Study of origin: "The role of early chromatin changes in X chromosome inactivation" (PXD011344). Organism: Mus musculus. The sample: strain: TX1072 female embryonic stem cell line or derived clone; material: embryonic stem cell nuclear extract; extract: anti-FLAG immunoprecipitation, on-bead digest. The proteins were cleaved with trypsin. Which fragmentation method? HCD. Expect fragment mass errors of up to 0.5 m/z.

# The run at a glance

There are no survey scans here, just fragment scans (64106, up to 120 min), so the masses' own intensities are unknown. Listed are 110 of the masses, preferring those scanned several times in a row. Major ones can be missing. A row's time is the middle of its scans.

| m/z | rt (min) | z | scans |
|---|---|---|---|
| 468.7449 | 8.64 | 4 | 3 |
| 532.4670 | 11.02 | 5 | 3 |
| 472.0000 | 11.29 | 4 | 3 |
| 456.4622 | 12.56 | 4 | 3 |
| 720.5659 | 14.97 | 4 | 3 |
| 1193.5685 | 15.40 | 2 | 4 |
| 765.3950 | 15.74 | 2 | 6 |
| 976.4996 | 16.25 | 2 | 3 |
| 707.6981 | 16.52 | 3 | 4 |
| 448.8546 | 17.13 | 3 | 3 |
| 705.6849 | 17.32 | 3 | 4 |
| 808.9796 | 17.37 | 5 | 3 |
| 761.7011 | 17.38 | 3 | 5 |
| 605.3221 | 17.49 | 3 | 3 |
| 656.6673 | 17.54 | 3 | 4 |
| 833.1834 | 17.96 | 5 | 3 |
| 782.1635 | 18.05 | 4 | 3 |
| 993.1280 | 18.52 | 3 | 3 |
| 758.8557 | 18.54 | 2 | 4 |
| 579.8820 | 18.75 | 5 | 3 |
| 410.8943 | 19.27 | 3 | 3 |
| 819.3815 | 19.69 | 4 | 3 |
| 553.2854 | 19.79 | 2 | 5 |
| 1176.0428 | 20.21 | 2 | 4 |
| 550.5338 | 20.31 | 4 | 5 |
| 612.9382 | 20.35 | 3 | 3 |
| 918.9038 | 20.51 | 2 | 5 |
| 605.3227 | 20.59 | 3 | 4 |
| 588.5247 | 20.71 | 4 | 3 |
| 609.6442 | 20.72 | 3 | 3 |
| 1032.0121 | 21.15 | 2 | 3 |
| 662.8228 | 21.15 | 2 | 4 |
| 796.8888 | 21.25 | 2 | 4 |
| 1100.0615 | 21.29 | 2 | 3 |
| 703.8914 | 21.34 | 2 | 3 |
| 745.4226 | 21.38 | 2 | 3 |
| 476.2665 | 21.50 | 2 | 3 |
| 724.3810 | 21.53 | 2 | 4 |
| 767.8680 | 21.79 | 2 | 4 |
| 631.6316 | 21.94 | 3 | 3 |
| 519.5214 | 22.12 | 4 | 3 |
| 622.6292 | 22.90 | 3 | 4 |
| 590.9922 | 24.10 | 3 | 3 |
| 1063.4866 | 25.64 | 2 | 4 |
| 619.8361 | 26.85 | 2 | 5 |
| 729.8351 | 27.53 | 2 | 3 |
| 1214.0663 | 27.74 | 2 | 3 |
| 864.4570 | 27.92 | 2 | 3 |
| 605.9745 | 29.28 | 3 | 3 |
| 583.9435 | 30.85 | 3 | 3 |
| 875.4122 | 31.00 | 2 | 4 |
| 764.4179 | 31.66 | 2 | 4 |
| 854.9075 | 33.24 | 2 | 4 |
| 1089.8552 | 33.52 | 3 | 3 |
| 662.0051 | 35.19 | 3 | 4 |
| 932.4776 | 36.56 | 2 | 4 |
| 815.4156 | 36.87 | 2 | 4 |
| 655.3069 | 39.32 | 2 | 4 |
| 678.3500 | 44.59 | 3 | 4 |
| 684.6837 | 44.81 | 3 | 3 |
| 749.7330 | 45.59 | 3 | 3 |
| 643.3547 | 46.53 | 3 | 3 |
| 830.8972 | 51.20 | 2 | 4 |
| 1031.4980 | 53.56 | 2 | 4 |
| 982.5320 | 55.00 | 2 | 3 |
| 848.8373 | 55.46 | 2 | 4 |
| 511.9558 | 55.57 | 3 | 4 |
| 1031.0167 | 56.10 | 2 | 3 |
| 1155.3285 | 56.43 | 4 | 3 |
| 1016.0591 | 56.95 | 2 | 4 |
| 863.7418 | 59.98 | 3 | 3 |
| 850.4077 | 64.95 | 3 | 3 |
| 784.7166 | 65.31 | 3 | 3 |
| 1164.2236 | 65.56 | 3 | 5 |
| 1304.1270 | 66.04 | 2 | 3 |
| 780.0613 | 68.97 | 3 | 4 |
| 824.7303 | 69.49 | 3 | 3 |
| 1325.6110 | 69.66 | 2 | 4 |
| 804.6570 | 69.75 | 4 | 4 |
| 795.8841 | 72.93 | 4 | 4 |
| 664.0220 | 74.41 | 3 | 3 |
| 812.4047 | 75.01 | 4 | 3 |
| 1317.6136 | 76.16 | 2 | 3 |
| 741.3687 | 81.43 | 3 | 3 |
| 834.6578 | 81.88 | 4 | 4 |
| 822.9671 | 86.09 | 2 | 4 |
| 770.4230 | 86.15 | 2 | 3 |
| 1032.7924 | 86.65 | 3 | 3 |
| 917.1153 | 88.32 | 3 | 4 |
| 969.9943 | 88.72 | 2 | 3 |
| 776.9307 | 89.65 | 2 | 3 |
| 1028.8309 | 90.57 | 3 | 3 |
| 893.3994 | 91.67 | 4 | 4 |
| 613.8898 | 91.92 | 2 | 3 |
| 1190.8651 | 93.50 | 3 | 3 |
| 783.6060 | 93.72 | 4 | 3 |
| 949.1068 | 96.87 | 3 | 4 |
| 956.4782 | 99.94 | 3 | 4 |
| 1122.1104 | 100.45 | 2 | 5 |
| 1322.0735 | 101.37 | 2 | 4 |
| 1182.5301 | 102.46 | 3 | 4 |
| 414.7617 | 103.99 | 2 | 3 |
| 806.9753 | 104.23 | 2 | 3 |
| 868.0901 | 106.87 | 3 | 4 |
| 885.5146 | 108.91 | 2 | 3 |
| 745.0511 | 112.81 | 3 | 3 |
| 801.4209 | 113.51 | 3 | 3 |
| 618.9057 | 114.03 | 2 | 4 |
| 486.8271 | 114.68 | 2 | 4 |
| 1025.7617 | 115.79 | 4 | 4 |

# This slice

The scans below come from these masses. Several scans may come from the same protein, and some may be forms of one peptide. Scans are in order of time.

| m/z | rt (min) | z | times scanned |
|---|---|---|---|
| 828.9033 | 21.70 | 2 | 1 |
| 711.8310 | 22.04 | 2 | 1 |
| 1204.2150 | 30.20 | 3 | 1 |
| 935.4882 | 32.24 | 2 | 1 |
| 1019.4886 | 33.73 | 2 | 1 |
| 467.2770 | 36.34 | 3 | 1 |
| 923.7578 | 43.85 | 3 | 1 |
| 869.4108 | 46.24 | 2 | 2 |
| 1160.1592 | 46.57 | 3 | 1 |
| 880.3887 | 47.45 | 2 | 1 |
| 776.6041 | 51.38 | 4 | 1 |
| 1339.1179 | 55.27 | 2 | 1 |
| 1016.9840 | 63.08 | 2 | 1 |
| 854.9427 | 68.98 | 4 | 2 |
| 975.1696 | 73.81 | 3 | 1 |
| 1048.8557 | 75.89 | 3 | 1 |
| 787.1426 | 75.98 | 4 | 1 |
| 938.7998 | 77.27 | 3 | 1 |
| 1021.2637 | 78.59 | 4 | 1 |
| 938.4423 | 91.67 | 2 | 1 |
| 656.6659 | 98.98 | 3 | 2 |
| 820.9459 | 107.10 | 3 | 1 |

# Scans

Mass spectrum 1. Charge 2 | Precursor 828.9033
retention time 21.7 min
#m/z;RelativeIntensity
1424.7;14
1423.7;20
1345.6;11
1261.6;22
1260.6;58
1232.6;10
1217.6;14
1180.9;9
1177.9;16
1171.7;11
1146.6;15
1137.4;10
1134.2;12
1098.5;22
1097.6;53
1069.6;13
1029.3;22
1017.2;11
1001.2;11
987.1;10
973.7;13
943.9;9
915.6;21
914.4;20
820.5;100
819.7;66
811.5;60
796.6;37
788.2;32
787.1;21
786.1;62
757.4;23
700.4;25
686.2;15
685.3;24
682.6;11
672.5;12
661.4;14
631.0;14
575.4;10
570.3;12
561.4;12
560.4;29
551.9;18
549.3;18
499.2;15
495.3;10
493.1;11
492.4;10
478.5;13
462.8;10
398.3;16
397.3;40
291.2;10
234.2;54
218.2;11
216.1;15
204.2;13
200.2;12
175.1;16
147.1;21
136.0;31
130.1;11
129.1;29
Peak assignments: y1 147.1; y2 234.2; y3 397.3; y4 560.4; y9 1171.7; b8 757.4; b11 1097.6; b11^2 549.3; b12 1260.6; b12^2 631.0; b13 1423.7; y1-H2O 129.1; y2-H2O 216.1; a11 1069.6; a12 1232.6; precursor-H2O^2 819.7; imm Y 136.0; y4+i 561.4; b11+i 1098.5; b12+i 1261.6; b13+i 1424.7
Peptide call: GGGQGEDRNLLYYSK
Assignment confidence: 99%
Could also be: none close

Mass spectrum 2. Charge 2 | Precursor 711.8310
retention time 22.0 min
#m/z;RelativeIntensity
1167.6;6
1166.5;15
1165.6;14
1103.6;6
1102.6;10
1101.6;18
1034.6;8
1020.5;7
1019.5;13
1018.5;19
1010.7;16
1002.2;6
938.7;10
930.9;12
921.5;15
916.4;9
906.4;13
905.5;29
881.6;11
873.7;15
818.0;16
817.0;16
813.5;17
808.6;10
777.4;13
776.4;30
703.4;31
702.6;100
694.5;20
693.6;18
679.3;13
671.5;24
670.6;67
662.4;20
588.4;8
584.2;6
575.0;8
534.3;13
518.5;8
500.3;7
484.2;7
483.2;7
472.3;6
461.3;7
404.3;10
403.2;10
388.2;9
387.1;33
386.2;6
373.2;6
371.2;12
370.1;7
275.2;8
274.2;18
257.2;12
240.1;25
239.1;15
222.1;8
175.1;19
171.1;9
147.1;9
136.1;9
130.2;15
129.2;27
Peak assignments: y1 175.1; y2 274.2; y3 403.2; y4 534.3; y5 662.4; y6 776.4; y7 905.5; y8 1018.5; y9 1165.6; b2 257.2; b3 404.3; b2-H2O 239.1; b2-NH3 240.1; b3-NH3 387.1; b4-NH3 500.3; precursor-H2O^2 702.6; b3-NH3+i 388.2; y6+i 777.4; y7+i 906.4
Peptide call: QQM(ox)LENQMEVR at M+1
Assignment confidence: 90%
Could also be: EKEMQMELQEK (5%)

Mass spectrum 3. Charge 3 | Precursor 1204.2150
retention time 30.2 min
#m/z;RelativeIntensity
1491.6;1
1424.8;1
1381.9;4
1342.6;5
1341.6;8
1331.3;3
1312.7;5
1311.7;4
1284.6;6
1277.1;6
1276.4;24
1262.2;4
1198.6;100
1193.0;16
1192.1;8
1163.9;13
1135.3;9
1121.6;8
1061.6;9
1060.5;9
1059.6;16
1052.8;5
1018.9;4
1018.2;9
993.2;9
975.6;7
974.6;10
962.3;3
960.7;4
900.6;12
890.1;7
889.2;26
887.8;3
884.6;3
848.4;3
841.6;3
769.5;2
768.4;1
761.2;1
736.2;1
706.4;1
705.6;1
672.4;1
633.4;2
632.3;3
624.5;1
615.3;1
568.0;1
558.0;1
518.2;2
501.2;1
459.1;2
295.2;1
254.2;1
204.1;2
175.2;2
Peak assignments: y1 175.2; y4 518.2; y5 632.3; y7 848.4; y9 1059.6; y11 1284.6; y12 1341.6; y16^2 900.6; y18^2 993.2; b6 672.4; b10 1121.6; b19^2 1018.2; b21^2 1135.3; b22^2 1163.9; b24^2 1276.4; b9 or b18^2 974.6; y22-H2O^2 or y22-NH3^2 1193.0; y5+i 633.4; y9+i 1060.5; y12+i 1342.6
Peptide call: RPFAVTSQSFSSNSEGQHSSFGPQPNSENTQNR at M+1
Assignment confidence: 75%
Could also be: RPFAVTSQSFSSNSEGQ(deam)HSSFGPQPNSENTQNR (5%)

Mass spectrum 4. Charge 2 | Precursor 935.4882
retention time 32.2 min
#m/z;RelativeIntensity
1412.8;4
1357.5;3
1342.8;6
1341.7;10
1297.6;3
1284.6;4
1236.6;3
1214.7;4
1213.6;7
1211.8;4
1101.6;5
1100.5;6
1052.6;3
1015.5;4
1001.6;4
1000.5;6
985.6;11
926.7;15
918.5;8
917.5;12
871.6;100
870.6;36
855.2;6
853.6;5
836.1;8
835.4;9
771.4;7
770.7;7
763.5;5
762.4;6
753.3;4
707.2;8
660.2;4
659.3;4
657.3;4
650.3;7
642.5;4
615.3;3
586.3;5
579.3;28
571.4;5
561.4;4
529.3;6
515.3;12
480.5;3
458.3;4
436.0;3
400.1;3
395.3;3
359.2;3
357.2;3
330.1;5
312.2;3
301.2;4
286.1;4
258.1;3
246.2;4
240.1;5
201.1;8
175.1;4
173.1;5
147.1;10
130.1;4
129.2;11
Peak assignments: y1 147.1; y2 246.2; y3 359.2; y6 659.3; y8 870.6; y9 985.6; y11 1213.6; y13 1341.7; y14 1412.8; y16^2 835.4; b2 201.1; b3 330.1; b4 458.3; b5 529.3; b6 586.3; b7 657.3; b10 1000.5; y1-H2O 129.2; y6-NH3 642.5; b3-H2O 312.2; a2 173.1; precursor-H2O^2 926.7; b10+i 1001.6; y11+i 1214.7; y13+i 1342.8
Peptide call: SLEQAGALDDPNRGSLVK
Assignment confidence: 99%
Could also be: none close

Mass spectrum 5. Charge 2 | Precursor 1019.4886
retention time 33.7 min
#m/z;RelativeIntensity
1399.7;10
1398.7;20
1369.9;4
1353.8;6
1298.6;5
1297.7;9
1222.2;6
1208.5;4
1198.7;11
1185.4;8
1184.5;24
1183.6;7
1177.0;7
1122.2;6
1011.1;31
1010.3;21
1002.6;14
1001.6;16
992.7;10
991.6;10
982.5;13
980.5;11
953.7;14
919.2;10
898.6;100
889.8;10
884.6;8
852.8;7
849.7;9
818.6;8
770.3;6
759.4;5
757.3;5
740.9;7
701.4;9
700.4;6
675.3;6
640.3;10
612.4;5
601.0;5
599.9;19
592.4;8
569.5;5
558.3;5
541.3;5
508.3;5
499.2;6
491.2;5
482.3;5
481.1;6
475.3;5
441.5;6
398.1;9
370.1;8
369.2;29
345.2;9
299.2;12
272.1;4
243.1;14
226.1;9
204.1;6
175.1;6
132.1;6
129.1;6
Peak assignments: y2 204.1; y4 475.3; y6 675.3; y11 1184.5; y12 1297.7; y13 1398.7; y17^2 898.6; b2 243.1; b5 541.3; b6 640.3; y1-H2O 129.1; b2-NH3 226.1; a6 612.4; y18-H2O^2 or y8 953.7; y11+i 1185.4; y12+i 1298.6; y13+i 1399.7
Peptide call: NQPSNVTLSSGFMAERDGK
Assignment confidence: 99%
Could also be: none close

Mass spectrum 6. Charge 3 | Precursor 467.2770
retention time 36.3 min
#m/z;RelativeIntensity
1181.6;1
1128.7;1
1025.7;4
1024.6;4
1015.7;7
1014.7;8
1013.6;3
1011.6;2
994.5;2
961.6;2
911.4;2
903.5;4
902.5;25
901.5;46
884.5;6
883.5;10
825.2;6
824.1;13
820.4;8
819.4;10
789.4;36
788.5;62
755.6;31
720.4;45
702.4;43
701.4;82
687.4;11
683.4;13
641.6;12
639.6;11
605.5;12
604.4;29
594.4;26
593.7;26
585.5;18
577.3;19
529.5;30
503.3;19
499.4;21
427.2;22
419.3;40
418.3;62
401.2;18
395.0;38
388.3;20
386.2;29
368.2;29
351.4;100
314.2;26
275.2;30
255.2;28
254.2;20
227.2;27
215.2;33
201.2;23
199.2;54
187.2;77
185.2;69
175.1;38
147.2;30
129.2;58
Peak assignments: y1 147.2; y2 275.2; y3 388.3; y4 503.3; y5 604.4; y6 701.4; y6^2 351.4; y7 788.5; y7^2 395.0; y8 901.5; y9 1014.7; b4 386.2; b5 499.4; y1-H2O 129.2; y6-H2O 683.4; y8-H2O 883.5; b3-H2O 255.2; b4-H2O 368.2; b6-H2O 594.4; b10-H2O 994.5; y5+i 605.5; y6+i 702.4; y7+i 789.4; y8+i 902.5
Peptide call: NGTLILSPTDIKK
Assignment confidence: 99%
Could also be: none close

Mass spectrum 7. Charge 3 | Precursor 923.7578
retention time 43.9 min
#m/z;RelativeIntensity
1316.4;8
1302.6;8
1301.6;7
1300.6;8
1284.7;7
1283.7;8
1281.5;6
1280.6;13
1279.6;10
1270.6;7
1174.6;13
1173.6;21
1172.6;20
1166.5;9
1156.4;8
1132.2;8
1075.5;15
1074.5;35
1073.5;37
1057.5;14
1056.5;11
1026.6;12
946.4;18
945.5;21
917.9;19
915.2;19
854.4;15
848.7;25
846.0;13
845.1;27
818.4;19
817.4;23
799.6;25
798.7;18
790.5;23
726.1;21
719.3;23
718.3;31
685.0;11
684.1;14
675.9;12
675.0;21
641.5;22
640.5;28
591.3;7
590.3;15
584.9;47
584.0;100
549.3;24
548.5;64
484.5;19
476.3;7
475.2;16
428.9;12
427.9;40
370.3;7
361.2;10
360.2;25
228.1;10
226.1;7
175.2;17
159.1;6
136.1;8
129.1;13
Peak assignments: y1 175.2; y3 360.2; y5 590.3; y6 718.3; y7 817.4; y8 945.5; y9 1073.5; y10 1172.6; y11 1300.6; b14^2 799.6; b18^2 1026.6; y9-NH3 1056.5; y11-NH3 1283.7; b14-H2O^2 790.5; y4 or b4 475.2; precursor-H2O^3 917.9; imm Y 136.1; y5+i 591.3; y11-NH3+i 1284.7; y11+i 1301.6
Peptide call: HCAYEHDIQALSTQVQQVQDDGQR
Assignment confidence: 99%
Could also be: none close

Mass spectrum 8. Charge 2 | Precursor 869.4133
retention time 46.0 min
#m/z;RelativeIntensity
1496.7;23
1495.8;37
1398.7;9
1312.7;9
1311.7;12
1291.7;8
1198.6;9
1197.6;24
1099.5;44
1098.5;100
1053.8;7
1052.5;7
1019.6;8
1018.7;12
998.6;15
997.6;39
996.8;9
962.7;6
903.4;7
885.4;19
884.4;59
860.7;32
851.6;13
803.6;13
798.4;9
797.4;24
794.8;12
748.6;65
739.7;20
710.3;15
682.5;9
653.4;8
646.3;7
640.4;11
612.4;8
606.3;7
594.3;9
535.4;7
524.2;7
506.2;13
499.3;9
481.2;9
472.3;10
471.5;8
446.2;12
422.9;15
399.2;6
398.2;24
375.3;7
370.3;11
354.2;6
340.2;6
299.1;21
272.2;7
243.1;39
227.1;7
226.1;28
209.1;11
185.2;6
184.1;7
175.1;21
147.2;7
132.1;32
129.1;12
Compared with scan 5, the neutral mass is about 300.15 Da lighter. The peaks in common include that scan's b2 and b6. Moved by the same mass: that scan's y4 to 175.1 (y1 here), y6 to 375.3 (y3 here), y11 to 884.4 (y8 here), y12 to 997.6 (y9 here), y13 to 1098.5 (y10 here).
Peak assignments: y1 175.1; y3 375.3; y4 506.2; y5 653.4; y6 710.3; y7 797.4; y8 884.4; y9 997.6; y9^2 499.3; y10 1098.5; y11 1197.6; y12 1311.7; y13 1398.7; y14 1495.8; y14^2 748.6; b2 243.1; b3 340.2; b6 640.4; y15-H2O^2 803.6; b2-NH3 226.1; b5-NH3 524.2; a6 612.4; precursor-H2O^2 860.7; y7+i 798.4; y8+i 885.4; y9+i 998.6; y10+i 1099.5; y11+i 1198.6; y12+i 1312.7; y14+i 1496.7
Peptide call: NQPSNVTLSSGFMAER
Assignment confidence: 99%
Could also be: none close

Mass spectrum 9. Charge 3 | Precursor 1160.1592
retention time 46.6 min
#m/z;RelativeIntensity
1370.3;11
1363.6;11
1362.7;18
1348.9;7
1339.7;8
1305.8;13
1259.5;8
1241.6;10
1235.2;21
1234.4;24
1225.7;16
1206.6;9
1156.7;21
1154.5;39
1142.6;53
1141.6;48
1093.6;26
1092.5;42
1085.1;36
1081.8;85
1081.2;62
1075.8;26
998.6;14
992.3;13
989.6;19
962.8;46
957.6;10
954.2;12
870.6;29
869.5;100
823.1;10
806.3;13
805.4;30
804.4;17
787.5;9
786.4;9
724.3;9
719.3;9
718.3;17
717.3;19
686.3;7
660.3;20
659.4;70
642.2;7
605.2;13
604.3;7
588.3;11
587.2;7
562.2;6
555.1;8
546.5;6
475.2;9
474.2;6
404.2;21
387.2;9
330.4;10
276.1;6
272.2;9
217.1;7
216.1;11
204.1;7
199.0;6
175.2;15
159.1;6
Peak assignments: y1 175.2; y2 276.1; y4 404.2; y5 475.2; y6 562.2; y7 659.4; y9 869.5; y10 998.6; y12 1241.6; y21^2 1081.2; b2 216.1; b12^2 717.3; b23^2 1305.8; b2-NH3 199.0; precursor-H2O^3 1154.5; y9+i 870.6
Peptide call: SQSELDDQHDYDSVASDEDTDQEPLPSAGATR
Assignment confidence: 90%
Could also be: none close

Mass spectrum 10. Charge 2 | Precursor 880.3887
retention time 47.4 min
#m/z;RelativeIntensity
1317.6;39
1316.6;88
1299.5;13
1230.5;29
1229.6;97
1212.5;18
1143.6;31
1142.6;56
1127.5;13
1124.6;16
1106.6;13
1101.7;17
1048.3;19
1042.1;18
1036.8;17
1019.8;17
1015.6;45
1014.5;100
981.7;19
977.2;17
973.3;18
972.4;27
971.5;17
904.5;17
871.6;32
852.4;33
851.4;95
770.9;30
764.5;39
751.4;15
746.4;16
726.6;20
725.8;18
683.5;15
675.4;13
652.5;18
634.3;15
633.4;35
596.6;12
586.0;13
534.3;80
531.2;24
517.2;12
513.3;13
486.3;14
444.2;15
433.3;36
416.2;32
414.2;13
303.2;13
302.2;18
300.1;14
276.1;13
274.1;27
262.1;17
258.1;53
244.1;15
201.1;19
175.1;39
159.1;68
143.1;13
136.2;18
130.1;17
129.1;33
Peak assignments: y1 175.1; y2 262.1; y4 433.3; y5 534.3; y6 633.4; y7 764.5; y8 851.4; y9 1014.5; y10 1142.6; y11 1229.6; y12 1316.6; b2 143.1; b3 258.1; b4 444.2; b5 531.2; b10 1127.5; y2-H2O 244.1; y5-NH3 517.2; y10-H2O 1124.6; b5-H2O 513.3; a4 or y4-NH3 416.2; b7 or y7-H2O 746.4; y12-NH3 or a12 1299.5; precursor-H2O^2 871.6; imm Y 136.2; imm W 159.1; y6+i 634.3; y8+i 852.4; y9+i 1015.6; y10+i 1143.6; y11+i 1230.5; y12+i 1317.6
Peptide call: AADWSSQYSMVTGNSR
Assignment confidence: 99%
Could also be: none close

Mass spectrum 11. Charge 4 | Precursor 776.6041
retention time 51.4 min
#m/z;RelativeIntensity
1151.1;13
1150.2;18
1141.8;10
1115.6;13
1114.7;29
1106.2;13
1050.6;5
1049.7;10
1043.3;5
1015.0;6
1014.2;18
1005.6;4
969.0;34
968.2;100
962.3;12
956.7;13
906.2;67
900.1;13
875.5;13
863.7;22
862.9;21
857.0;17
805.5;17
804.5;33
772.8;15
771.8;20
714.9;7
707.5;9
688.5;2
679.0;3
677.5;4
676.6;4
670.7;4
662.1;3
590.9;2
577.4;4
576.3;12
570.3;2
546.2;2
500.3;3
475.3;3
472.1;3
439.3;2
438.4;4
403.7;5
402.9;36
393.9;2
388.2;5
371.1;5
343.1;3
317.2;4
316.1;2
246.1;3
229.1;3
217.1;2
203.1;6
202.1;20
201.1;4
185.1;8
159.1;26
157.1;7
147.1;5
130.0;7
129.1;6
Peak assignments: y1 147.1; y3 317.2; y5 475.3; y6 576.3; y7 707.5; y8 804.5; y8^2 402.9; y9 875.5; y9^2 438.4; y23^3 862.9; y25^3 968.2; b2 202.1; b19^2 1150.2; y1-H2O 129.1; b2-NH3 185.1; b4-NH3 500.3; imm W 159.1; y6+i 577.4; y8+i 805.5
Peptide call: SNWEDDEQDRQRVPGNWDAPMTSAGLK at M+1
Assignment confidence: 35%
Could also be: SN(deam)WEDDEQDRQRVPGNWDAPMTSAGLK (20%); SNWEDDEQDR(cit)QRVPGNWDAPMTSAGLK (10%); SNWEDDEQDRQRVPGN(deam)WDAPMTSAGLK (10%)

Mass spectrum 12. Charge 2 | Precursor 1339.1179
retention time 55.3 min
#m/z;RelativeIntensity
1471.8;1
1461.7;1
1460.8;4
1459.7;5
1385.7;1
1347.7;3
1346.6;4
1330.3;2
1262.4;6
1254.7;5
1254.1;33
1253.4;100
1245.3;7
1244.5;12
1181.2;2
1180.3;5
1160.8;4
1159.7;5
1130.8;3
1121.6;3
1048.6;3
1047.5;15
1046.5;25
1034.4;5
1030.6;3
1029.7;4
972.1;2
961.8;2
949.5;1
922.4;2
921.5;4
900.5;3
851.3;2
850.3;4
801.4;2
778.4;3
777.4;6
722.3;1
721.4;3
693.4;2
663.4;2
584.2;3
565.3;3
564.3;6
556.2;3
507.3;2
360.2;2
Peak assignments: y7 777.4; y7+i 778.4
Peptide call: SSQGSSTAANEAPGSVFCSMSQKSSLK at M+1
Assignment confidence: 45%
Could also be: none close

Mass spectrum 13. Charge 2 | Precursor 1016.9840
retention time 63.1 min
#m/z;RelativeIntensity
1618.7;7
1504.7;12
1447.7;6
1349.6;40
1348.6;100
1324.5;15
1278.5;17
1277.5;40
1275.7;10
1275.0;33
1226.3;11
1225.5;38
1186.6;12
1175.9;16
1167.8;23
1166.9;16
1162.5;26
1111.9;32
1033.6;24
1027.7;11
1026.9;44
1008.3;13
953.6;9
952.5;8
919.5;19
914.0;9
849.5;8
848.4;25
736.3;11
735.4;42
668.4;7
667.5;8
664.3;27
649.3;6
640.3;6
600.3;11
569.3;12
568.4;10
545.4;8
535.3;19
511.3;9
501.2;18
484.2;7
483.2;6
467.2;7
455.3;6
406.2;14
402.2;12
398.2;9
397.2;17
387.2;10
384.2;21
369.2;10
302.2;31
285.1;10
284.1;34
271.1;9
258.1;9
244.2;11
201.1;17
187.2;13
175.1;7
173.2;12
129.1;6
Peak assignments: y1 175.1; y3 406.2; y4 535.3; y5 664.3; y6 735.4; y7 848.4; y8 919.5; y9 1033.6; y10 1162.5; y11 1277.5; y12 1348.6; y13 1447.7; y14 1504.7; y15 1618.7; b2 201.1; b3 302.2; b3-H2O 284.1; b4-H2O 397.2; b5-H2O 511.3; b6-H2O 568.4; b6-NH3 569.3; b7-H2O 667.5; a2 173.2; a4 387.2; a5 501.2; precursor-H2O^2 1008.3; y6+i 736.3; y7+i 849.5; y11+i 1278.5; y12+i 1349.6
Peptide call: SLTINGVADENALAEECQR
Assignment confidence: 99%
Could also be: none close

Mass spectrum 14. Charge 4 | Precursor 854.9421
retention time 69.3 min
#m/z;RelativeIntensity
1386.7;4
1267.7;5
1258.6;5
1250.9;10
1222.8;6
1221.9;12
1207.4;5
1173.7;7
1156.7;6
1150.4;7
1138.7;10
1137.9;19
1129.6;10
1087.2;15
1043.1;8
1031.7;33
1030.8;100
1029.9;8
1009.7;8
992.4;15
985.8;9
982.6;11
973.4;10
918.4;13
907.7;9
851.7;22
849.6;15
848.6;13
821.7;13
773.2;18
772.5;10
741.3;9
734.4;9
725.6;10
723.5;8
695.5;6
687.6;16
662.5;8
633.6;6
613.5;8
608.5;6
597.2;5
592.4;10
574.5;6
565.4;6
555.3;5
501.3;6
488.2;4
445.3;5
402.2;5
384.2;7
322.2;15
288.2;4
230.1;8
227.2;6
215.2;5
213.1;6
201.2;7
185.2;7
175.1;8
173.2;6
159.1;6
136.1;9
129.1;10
Peak assignments: y1 175.1; y11^2 633.6; y13^2 725.6; y19^2 1030.8; y19^3 687.6; y20^2 1087.2; y21^2 1137.9; y23^2 1221.9; b2 230.1; b4 402.2; b5 501.3; b2-NH3 213.1; b4-H2O 384.2; b6-NH3 555.3; b19-H2O^2 918.4
Peptide call: TQTAVASEEGPATLPEAEALLAQHAALRGEVER at M+1
Assignment confidence: 40%
Could also be: TQTAVASEEGPATLPEAEALLAQ(deam)HAALRGEVER (35%)

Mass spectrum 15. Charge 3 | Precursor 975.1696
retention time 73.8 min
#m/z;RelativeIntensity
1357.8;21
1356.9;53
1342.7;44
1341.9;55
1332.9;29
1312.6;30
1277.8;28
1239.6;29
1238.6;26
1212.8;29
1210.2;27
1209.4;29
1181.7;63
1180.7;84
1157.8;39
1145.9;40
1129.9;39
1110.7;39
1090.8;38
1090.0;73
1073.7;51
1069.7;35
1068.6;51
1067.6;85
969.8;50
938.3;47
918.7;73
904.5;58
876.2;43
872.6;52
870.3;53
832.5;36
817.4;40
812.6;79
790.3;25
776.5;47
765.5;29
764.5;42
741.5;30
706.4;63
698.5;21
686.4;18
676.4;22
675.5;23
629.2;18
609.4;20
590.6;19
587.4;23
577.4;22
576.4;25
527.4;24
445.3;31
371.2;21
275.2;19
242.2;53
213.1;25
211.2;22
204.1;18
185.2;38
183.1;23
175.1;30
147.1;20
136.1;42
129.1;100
Peak assignments: y1 147.1; y2 275.2; y4 445.3; y5 576.4; y6 675.5; y7 776.5; y8 904.5; y9 1067.6; y10 1180.7; y19^2 1090.0; y21^2 1212.8; y23^2 1341.9; b2 242.2; b3 371.2; b7 817.4; b15^2 872.6; y1-H2O 129.1; y23-H2O^2 1332.9; imm Y 136.1; y9+i 1068.6; y10+i 1181.7
Peptide call: LKEEDMALNTQQDNILYQTVMGLKK
Assignment confidence: 99%
Could also be: none close

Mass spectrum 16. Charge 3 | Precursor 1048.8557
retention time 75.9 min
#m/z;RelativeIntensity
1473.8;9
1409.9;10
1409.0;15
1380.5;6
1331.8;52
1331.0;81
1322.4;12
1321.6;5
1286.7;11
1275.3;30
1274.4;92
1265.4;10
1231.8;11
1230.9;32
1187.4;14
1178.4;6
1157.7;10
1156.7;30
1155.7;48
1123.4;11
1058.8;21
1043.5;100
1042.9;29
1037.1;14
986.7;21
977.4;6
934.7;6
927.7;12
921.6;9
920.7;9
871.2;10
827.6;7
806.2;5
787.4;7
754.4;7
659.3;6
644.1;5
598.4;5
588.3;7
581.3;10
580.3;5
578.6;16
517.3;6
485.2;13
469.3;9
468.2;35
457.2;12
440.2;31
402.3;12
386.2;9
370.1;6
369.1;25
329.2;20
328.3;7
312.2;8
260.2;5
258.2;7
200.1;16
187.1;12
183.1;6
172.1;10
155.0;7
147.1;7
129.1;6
Peak assignments: y1 147.1; y2 260.2; y4 402.3; y5 517.3; y6 588.3; y7 659.3; y8 787.4; y12 1155.7; y12^2 578.6; y13 1286.7; y13^2 644.1; y16^2 827.6; y17^2 871.2; y18^2 927.7; y20^2 1058.8; y22^2 1187.4; y23^2 1230.9; y24^2 1274.4; y25^2 1331.0; y26^2 1380.5; y26^3 920.7; y27^2 1409.0; b2 200.1; b3 329.2; b4 386.2; b5 485.2; b6 598.4; y1-H2O 129.1; y25-H2O^2 1321.6; b2-NH3 183.1; b3-NH3 312.2; b4-NH3 369.1; b5-NH3 468.2; b6-H2O 580.3; b8-H2O 754.4; b18-H2O^2 986.7; a2 172.1; a5 457.2; b6-NH3 or y17^3 581.3; y21^2 or b21^2 1123.4; precursor-H2O^3 1042.9; b4-NH3+i 370.1; b5-NH3+i 469.3; y12+i 1156.7
Peptide call: QAEGVLSSQEYVLSHTEMPGTLQAADAAIK
Assignment confidence: 99%
Could also be: none close

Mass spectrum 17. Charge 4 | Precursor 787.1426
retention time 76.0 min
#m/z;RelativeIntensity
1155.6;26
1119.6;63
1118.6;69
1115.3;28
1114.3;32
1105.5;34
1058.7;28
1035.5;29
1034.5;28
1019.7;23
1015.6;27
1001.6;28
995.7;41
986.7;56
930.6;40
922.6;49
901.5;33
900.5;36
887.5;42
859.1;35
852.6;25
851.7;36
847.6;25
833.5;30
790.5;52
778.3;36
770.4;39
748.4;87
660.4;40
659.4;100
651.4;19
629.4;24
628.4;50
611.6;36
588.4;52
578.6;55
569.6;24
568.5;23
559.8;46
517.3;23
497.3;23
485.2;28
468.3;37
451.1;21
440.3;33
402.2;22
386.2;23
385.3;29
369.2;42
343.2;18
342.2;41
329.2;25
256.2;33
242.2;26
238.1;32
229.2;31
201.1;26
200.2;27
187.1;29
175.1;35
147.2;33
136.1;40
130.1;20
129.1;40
Peak assignments: y1 147.2; y4 402.2; y5 517.3; y6 588.4; y7 659.4; y10 1001.6; y12 1155.6; y25^3 887.5; b2 200.2; b3 329.2; b5 485.2; b18^2 995.7; y1-H2O 129.1; y2-H2O 242.2; y4-NH3 385.3; y9 or b9 900.5; b19-NH3^2 or b19-H2O^2 1035.5; y11 or y20^2 1058.7; imm Y 136.1; y7+i 660.4
Peptide call: QAEGVLSSQEYVLSHTEMPGTLQAADAAIK at M+1
Assignment confidence: 80%
Could also be: QAEGVLSSQ(deam)EYVLSHTEMPGTLQAADAAIK (10%)

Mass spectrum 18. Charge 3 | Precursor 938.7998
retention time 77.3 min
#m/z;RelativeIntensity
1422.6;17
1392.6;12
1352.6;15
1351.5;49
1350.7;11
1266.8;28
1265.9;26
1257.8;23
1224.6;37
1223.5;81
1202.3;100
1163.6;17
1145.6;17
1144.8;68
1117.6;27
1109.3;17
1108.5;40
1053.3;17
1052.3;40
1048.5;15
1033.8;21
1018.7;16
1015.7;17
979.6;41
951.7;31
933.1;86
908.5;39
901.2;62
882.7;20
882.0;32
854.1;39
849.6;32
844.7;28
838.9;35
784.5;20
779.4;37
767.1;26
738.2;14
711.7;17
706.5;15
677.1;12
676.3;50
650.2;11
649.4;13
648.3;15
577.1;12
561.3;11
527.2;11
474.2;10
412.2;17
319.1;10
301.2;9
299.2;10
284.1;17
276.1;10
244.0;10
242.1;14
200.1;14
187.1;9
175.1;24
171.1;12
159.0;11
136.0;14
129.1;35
Peak assignments: y1 175.1; y3 474.2; y4 561.3; y5 648.3; y6 779.4; y7 908.5; y8 979.6; y9 1108.5; y10 1223.5; y11^2 676.3; y12 1422.6; y12^2 711.7; y14^2 849.6; y17^2 1052.3; y19^2 1144.8; y20^2 1202.3; y21^2 1265.9; y23^3 901.2; b2 171.1; b3 284.1; b4 412.2; b5 527.2; b10 1117.6; b12 1392.6; b15^2 854.1; b18^2 1018.7; y13-H2O^2 767.1; y11 or y23^2 1351.5; precursor-H2O^3 933.1; imm Y 136.0; imm W 159.0; y9+i 1109.3; y10+i 1224.6
Peptide call: LGLQDGKEYLFQAKDEAEMSSWLR
Assignment confidence: 99%
Could also be: none close

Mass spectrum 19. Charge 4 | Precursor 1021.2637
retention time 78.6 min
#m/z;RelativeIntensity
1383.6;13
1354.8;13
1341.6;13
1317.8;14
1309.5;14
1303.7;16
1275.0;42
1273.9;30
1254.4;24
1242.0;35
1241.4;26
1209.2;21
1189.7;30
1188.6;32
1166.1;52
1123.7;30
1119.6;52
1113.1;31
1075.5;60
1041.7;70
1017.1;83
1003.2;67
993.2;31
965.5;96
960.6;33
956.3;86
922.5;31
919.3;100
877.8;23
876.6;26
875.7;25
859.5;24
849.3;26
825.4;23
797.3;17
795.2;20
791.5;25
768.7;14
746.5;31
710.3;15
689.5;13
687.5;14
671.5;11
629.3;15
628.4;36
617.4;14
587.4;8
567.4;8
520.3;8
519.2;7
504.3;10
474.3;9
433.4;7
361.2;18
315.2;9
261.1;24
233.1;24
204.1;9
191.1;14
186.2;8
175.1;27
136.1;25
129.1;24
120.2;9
Peak assignments: no ion series assigned
Peptide call: not identified

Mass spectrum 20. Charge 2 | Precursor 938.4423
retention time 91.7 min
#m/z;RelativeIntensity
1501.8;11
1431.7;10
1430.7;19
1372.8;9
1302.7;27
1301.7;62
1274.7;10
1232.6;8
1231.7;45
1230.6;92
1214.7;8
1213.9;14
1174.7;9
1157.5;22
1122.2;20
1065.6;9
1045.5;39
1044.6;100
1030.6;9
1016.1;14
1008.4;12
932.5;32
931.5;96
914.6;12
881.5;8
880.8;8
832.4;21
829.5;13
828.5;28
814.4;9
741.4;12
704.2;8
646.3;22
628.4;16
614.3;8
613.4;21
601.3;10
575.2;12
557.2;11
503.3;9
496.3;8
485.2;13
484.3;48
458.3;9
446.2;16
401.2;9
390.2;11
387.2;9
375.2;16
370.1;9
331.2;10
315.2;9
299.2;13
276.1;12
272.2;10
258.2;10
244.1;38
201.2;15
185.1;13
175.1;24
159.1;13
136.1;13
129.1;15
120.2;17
Peak assignments: y1 175.1; y3 387.2; y4 484.3; y5 613.4; y6 741.4; y7 828.5; y8 931.5; y9 1044.6; y10 1230.6; y11 1301.7; y12 1430.7; y13 1501.8; b3 244.1; b4 375.2; b5 446.2; b6 575.2; b7 646.3; b8 832.4; b6-H2O 557.2; b8-H2O 814.4; y4+i 485.2; y5+i 614.3; y7+i 829.5; y8+i 932.5; y9+i 1045.5; y10+i 1231.7; y11+i 1302.7; y12+i 1431.7
Peptide call: DAGMAEAWLCSQEPLVR
Assignment confidence: 99%
Could also be: none close

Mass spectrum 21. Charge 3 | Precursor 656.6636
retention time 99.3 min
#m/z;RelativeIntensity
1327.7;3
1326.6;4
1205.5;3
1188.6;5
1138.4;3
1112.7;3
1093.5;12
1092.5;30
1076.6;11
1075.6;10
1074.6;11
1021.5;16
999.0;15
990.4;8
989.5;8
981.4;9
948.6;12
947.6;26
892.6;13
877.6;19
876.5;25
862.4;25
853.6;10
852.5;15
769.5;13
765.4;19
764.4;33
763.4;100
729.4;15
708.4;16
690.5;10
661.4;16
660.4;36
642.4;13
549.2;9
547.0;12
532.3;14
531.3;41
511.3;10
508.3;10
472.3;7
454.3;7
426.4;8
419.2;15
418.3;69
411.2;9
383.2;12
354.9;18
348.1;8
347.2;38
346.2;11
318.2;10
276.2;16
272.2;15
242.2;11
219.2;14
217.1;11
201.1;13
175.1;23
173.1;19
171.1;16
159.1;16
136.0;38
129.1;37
Peak assignments: y1 175.1; y2 276.2; y3 347.2; y4 418.3; y5 531.3; y6 660.4; y7 763.4; y8 876.5; y9 947.6; y10 1076.6; y12 1326.6; b2 171.1; b3 272.2; b6 642.4; b7 729.4; b8 892.6; b9 1021.5; b9^2 511.3; b10 1092.5; b10^2 547.0; b11 1205.5; b10-H2O 1074.6; b11-NH3 1188.6; imm Y 136.0; y4+i 419.2; y5+i 532.3; y6+i 661.4; y7+i 764.4; y9+i 948.6; b10+i 1093.5; y12+i 1327.7
Peptide call: VATLEQSYEALCELAATR
Assignment confidence: 99%
Could also be: none close

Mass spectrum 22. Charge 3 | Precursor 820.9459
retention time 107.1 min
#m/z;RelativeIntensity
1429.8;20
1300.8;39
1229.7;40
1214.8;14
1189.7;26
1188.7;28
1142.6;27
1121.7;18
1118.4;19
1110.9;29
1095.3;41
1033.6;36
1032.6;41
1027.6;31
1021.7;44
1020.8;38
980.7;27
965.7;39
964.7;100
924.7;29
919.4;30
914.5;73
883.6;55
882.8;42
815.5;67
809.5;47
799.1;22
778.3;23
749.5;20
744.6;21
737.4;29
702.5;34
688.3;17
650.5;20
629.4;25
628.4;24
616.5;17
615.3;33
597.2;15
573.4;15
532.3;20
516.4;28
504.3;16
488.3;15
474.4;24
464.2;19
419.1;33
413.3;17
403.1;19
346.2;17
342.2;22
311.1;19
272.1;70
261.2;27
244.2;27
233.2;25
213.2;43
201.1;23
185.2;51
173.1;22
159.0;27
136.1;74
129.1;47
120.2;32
Peak assignments: no ion series assigned
Peptide call: unknown

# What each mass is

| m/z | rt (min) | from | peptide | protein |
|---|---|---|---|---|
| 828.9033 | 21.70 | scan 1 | GGGQGEDRNLLYYSK | Zbtb21 |
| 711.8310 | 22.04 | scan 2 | QQM(ox)LENQMEVR at M+1 | Sptbn1 |
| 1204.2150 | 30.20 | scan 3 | RPFAVTSQSFSSNSEGQHSSFGPQPNSENTQNR at M+1 (uncertain) | Leng8, if the peptide is right |
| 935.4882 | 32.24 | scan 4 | SLEQAGALDDPNRGSLVK | Zbtb21 |
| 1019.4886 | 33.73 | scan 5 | NQPSNVTLSSGFMAERDGK | Pop1 |
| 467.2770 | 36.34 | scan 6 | NGTLILSPTDIKK | Fsaf1 |
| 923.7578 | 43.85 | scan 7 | HCAYEHDIQALSTQVQQVQDDGQR | Sptbn2 |
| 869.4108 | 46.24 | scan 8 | NQPSNVTLSSGFMAER | Pop1 |
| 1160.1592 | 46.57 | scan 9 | SQSELDDQHDYDSVASDEDTDQEPLPSAGATR | Git1 |
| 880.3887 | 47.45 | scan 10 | AADWSSQYSMVTGNSR | Leng8 |
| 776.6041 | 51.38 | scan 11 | SNWEDDEQDRQRVPGNWDAPMTSAGLK at M+1 (only a guess) | Dnajb6, if the peptide is right |
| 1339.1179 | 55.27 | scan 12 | SSQGSSTAANEAPGSVFCSMSQKSSLK at M+1 (only a guess) | Zbtb21, if the peptide is right |
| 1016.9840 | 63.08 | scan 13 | SLTINGVADENALAEECQR | Dnajb6 |
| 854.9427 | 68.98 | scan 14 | TQTAVASEEGPATLPEAEALLAQHAALRGEVER at M+1 (only a guess) | Sptbn2, if the peptide is right |
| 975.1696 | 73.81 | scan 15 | LKEEDMALNTQQDNILYQTVMGLKK | Riok1 |
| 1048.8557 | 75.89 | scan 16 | QAEGVLSSQEYVLSHTEMPGTLQAADAAIK | Sptbn2 |
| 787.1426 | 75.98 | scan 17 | QAEGVLSSQEYVLSHTEMPGTLQAADAAIK at M+1 (uncertain) | Sptbn2 |
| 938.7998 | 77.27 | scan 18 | LGLQDGKEYLFQAKDEAEMSSWLR | Sptbn2 |
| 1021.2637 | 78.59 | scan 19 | no label | - |
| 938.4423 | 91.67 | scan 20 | DAGMAEAWLCSQEPLVR | Sptbn2 |
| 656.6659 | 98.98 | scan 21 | VATLEQSYEALCELAATR | Sptbn2 |
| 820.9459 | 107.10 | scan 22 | no label | - |

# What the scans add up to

- Scans 1 and 4: 2 peptides of Zinc finger and BTB domain containing 21 (Zbtb21, E9Q444). These scans cover residues 247-264 and 326-340 of its 1094 residues. Scan 12 may belong here too.
- Scans 5 and 8: 2 peptides of Processing of 1, ribonuclease P/MRP family, (S. cerevisiae) (Pop1, Q8K205). These scans cover residues 15-33 of its 1045 residues.
- Scans 7, 16, 17, 18, 20 and 21: 5 peptides of Spectrin beta chain (Sptbn2, Q68FG2). These scans cover residues 616-633, 1183-1212, 1842-1865, 2021-2037 and 2298-2321 of its 2388 residues. Scan 14 may belong here too.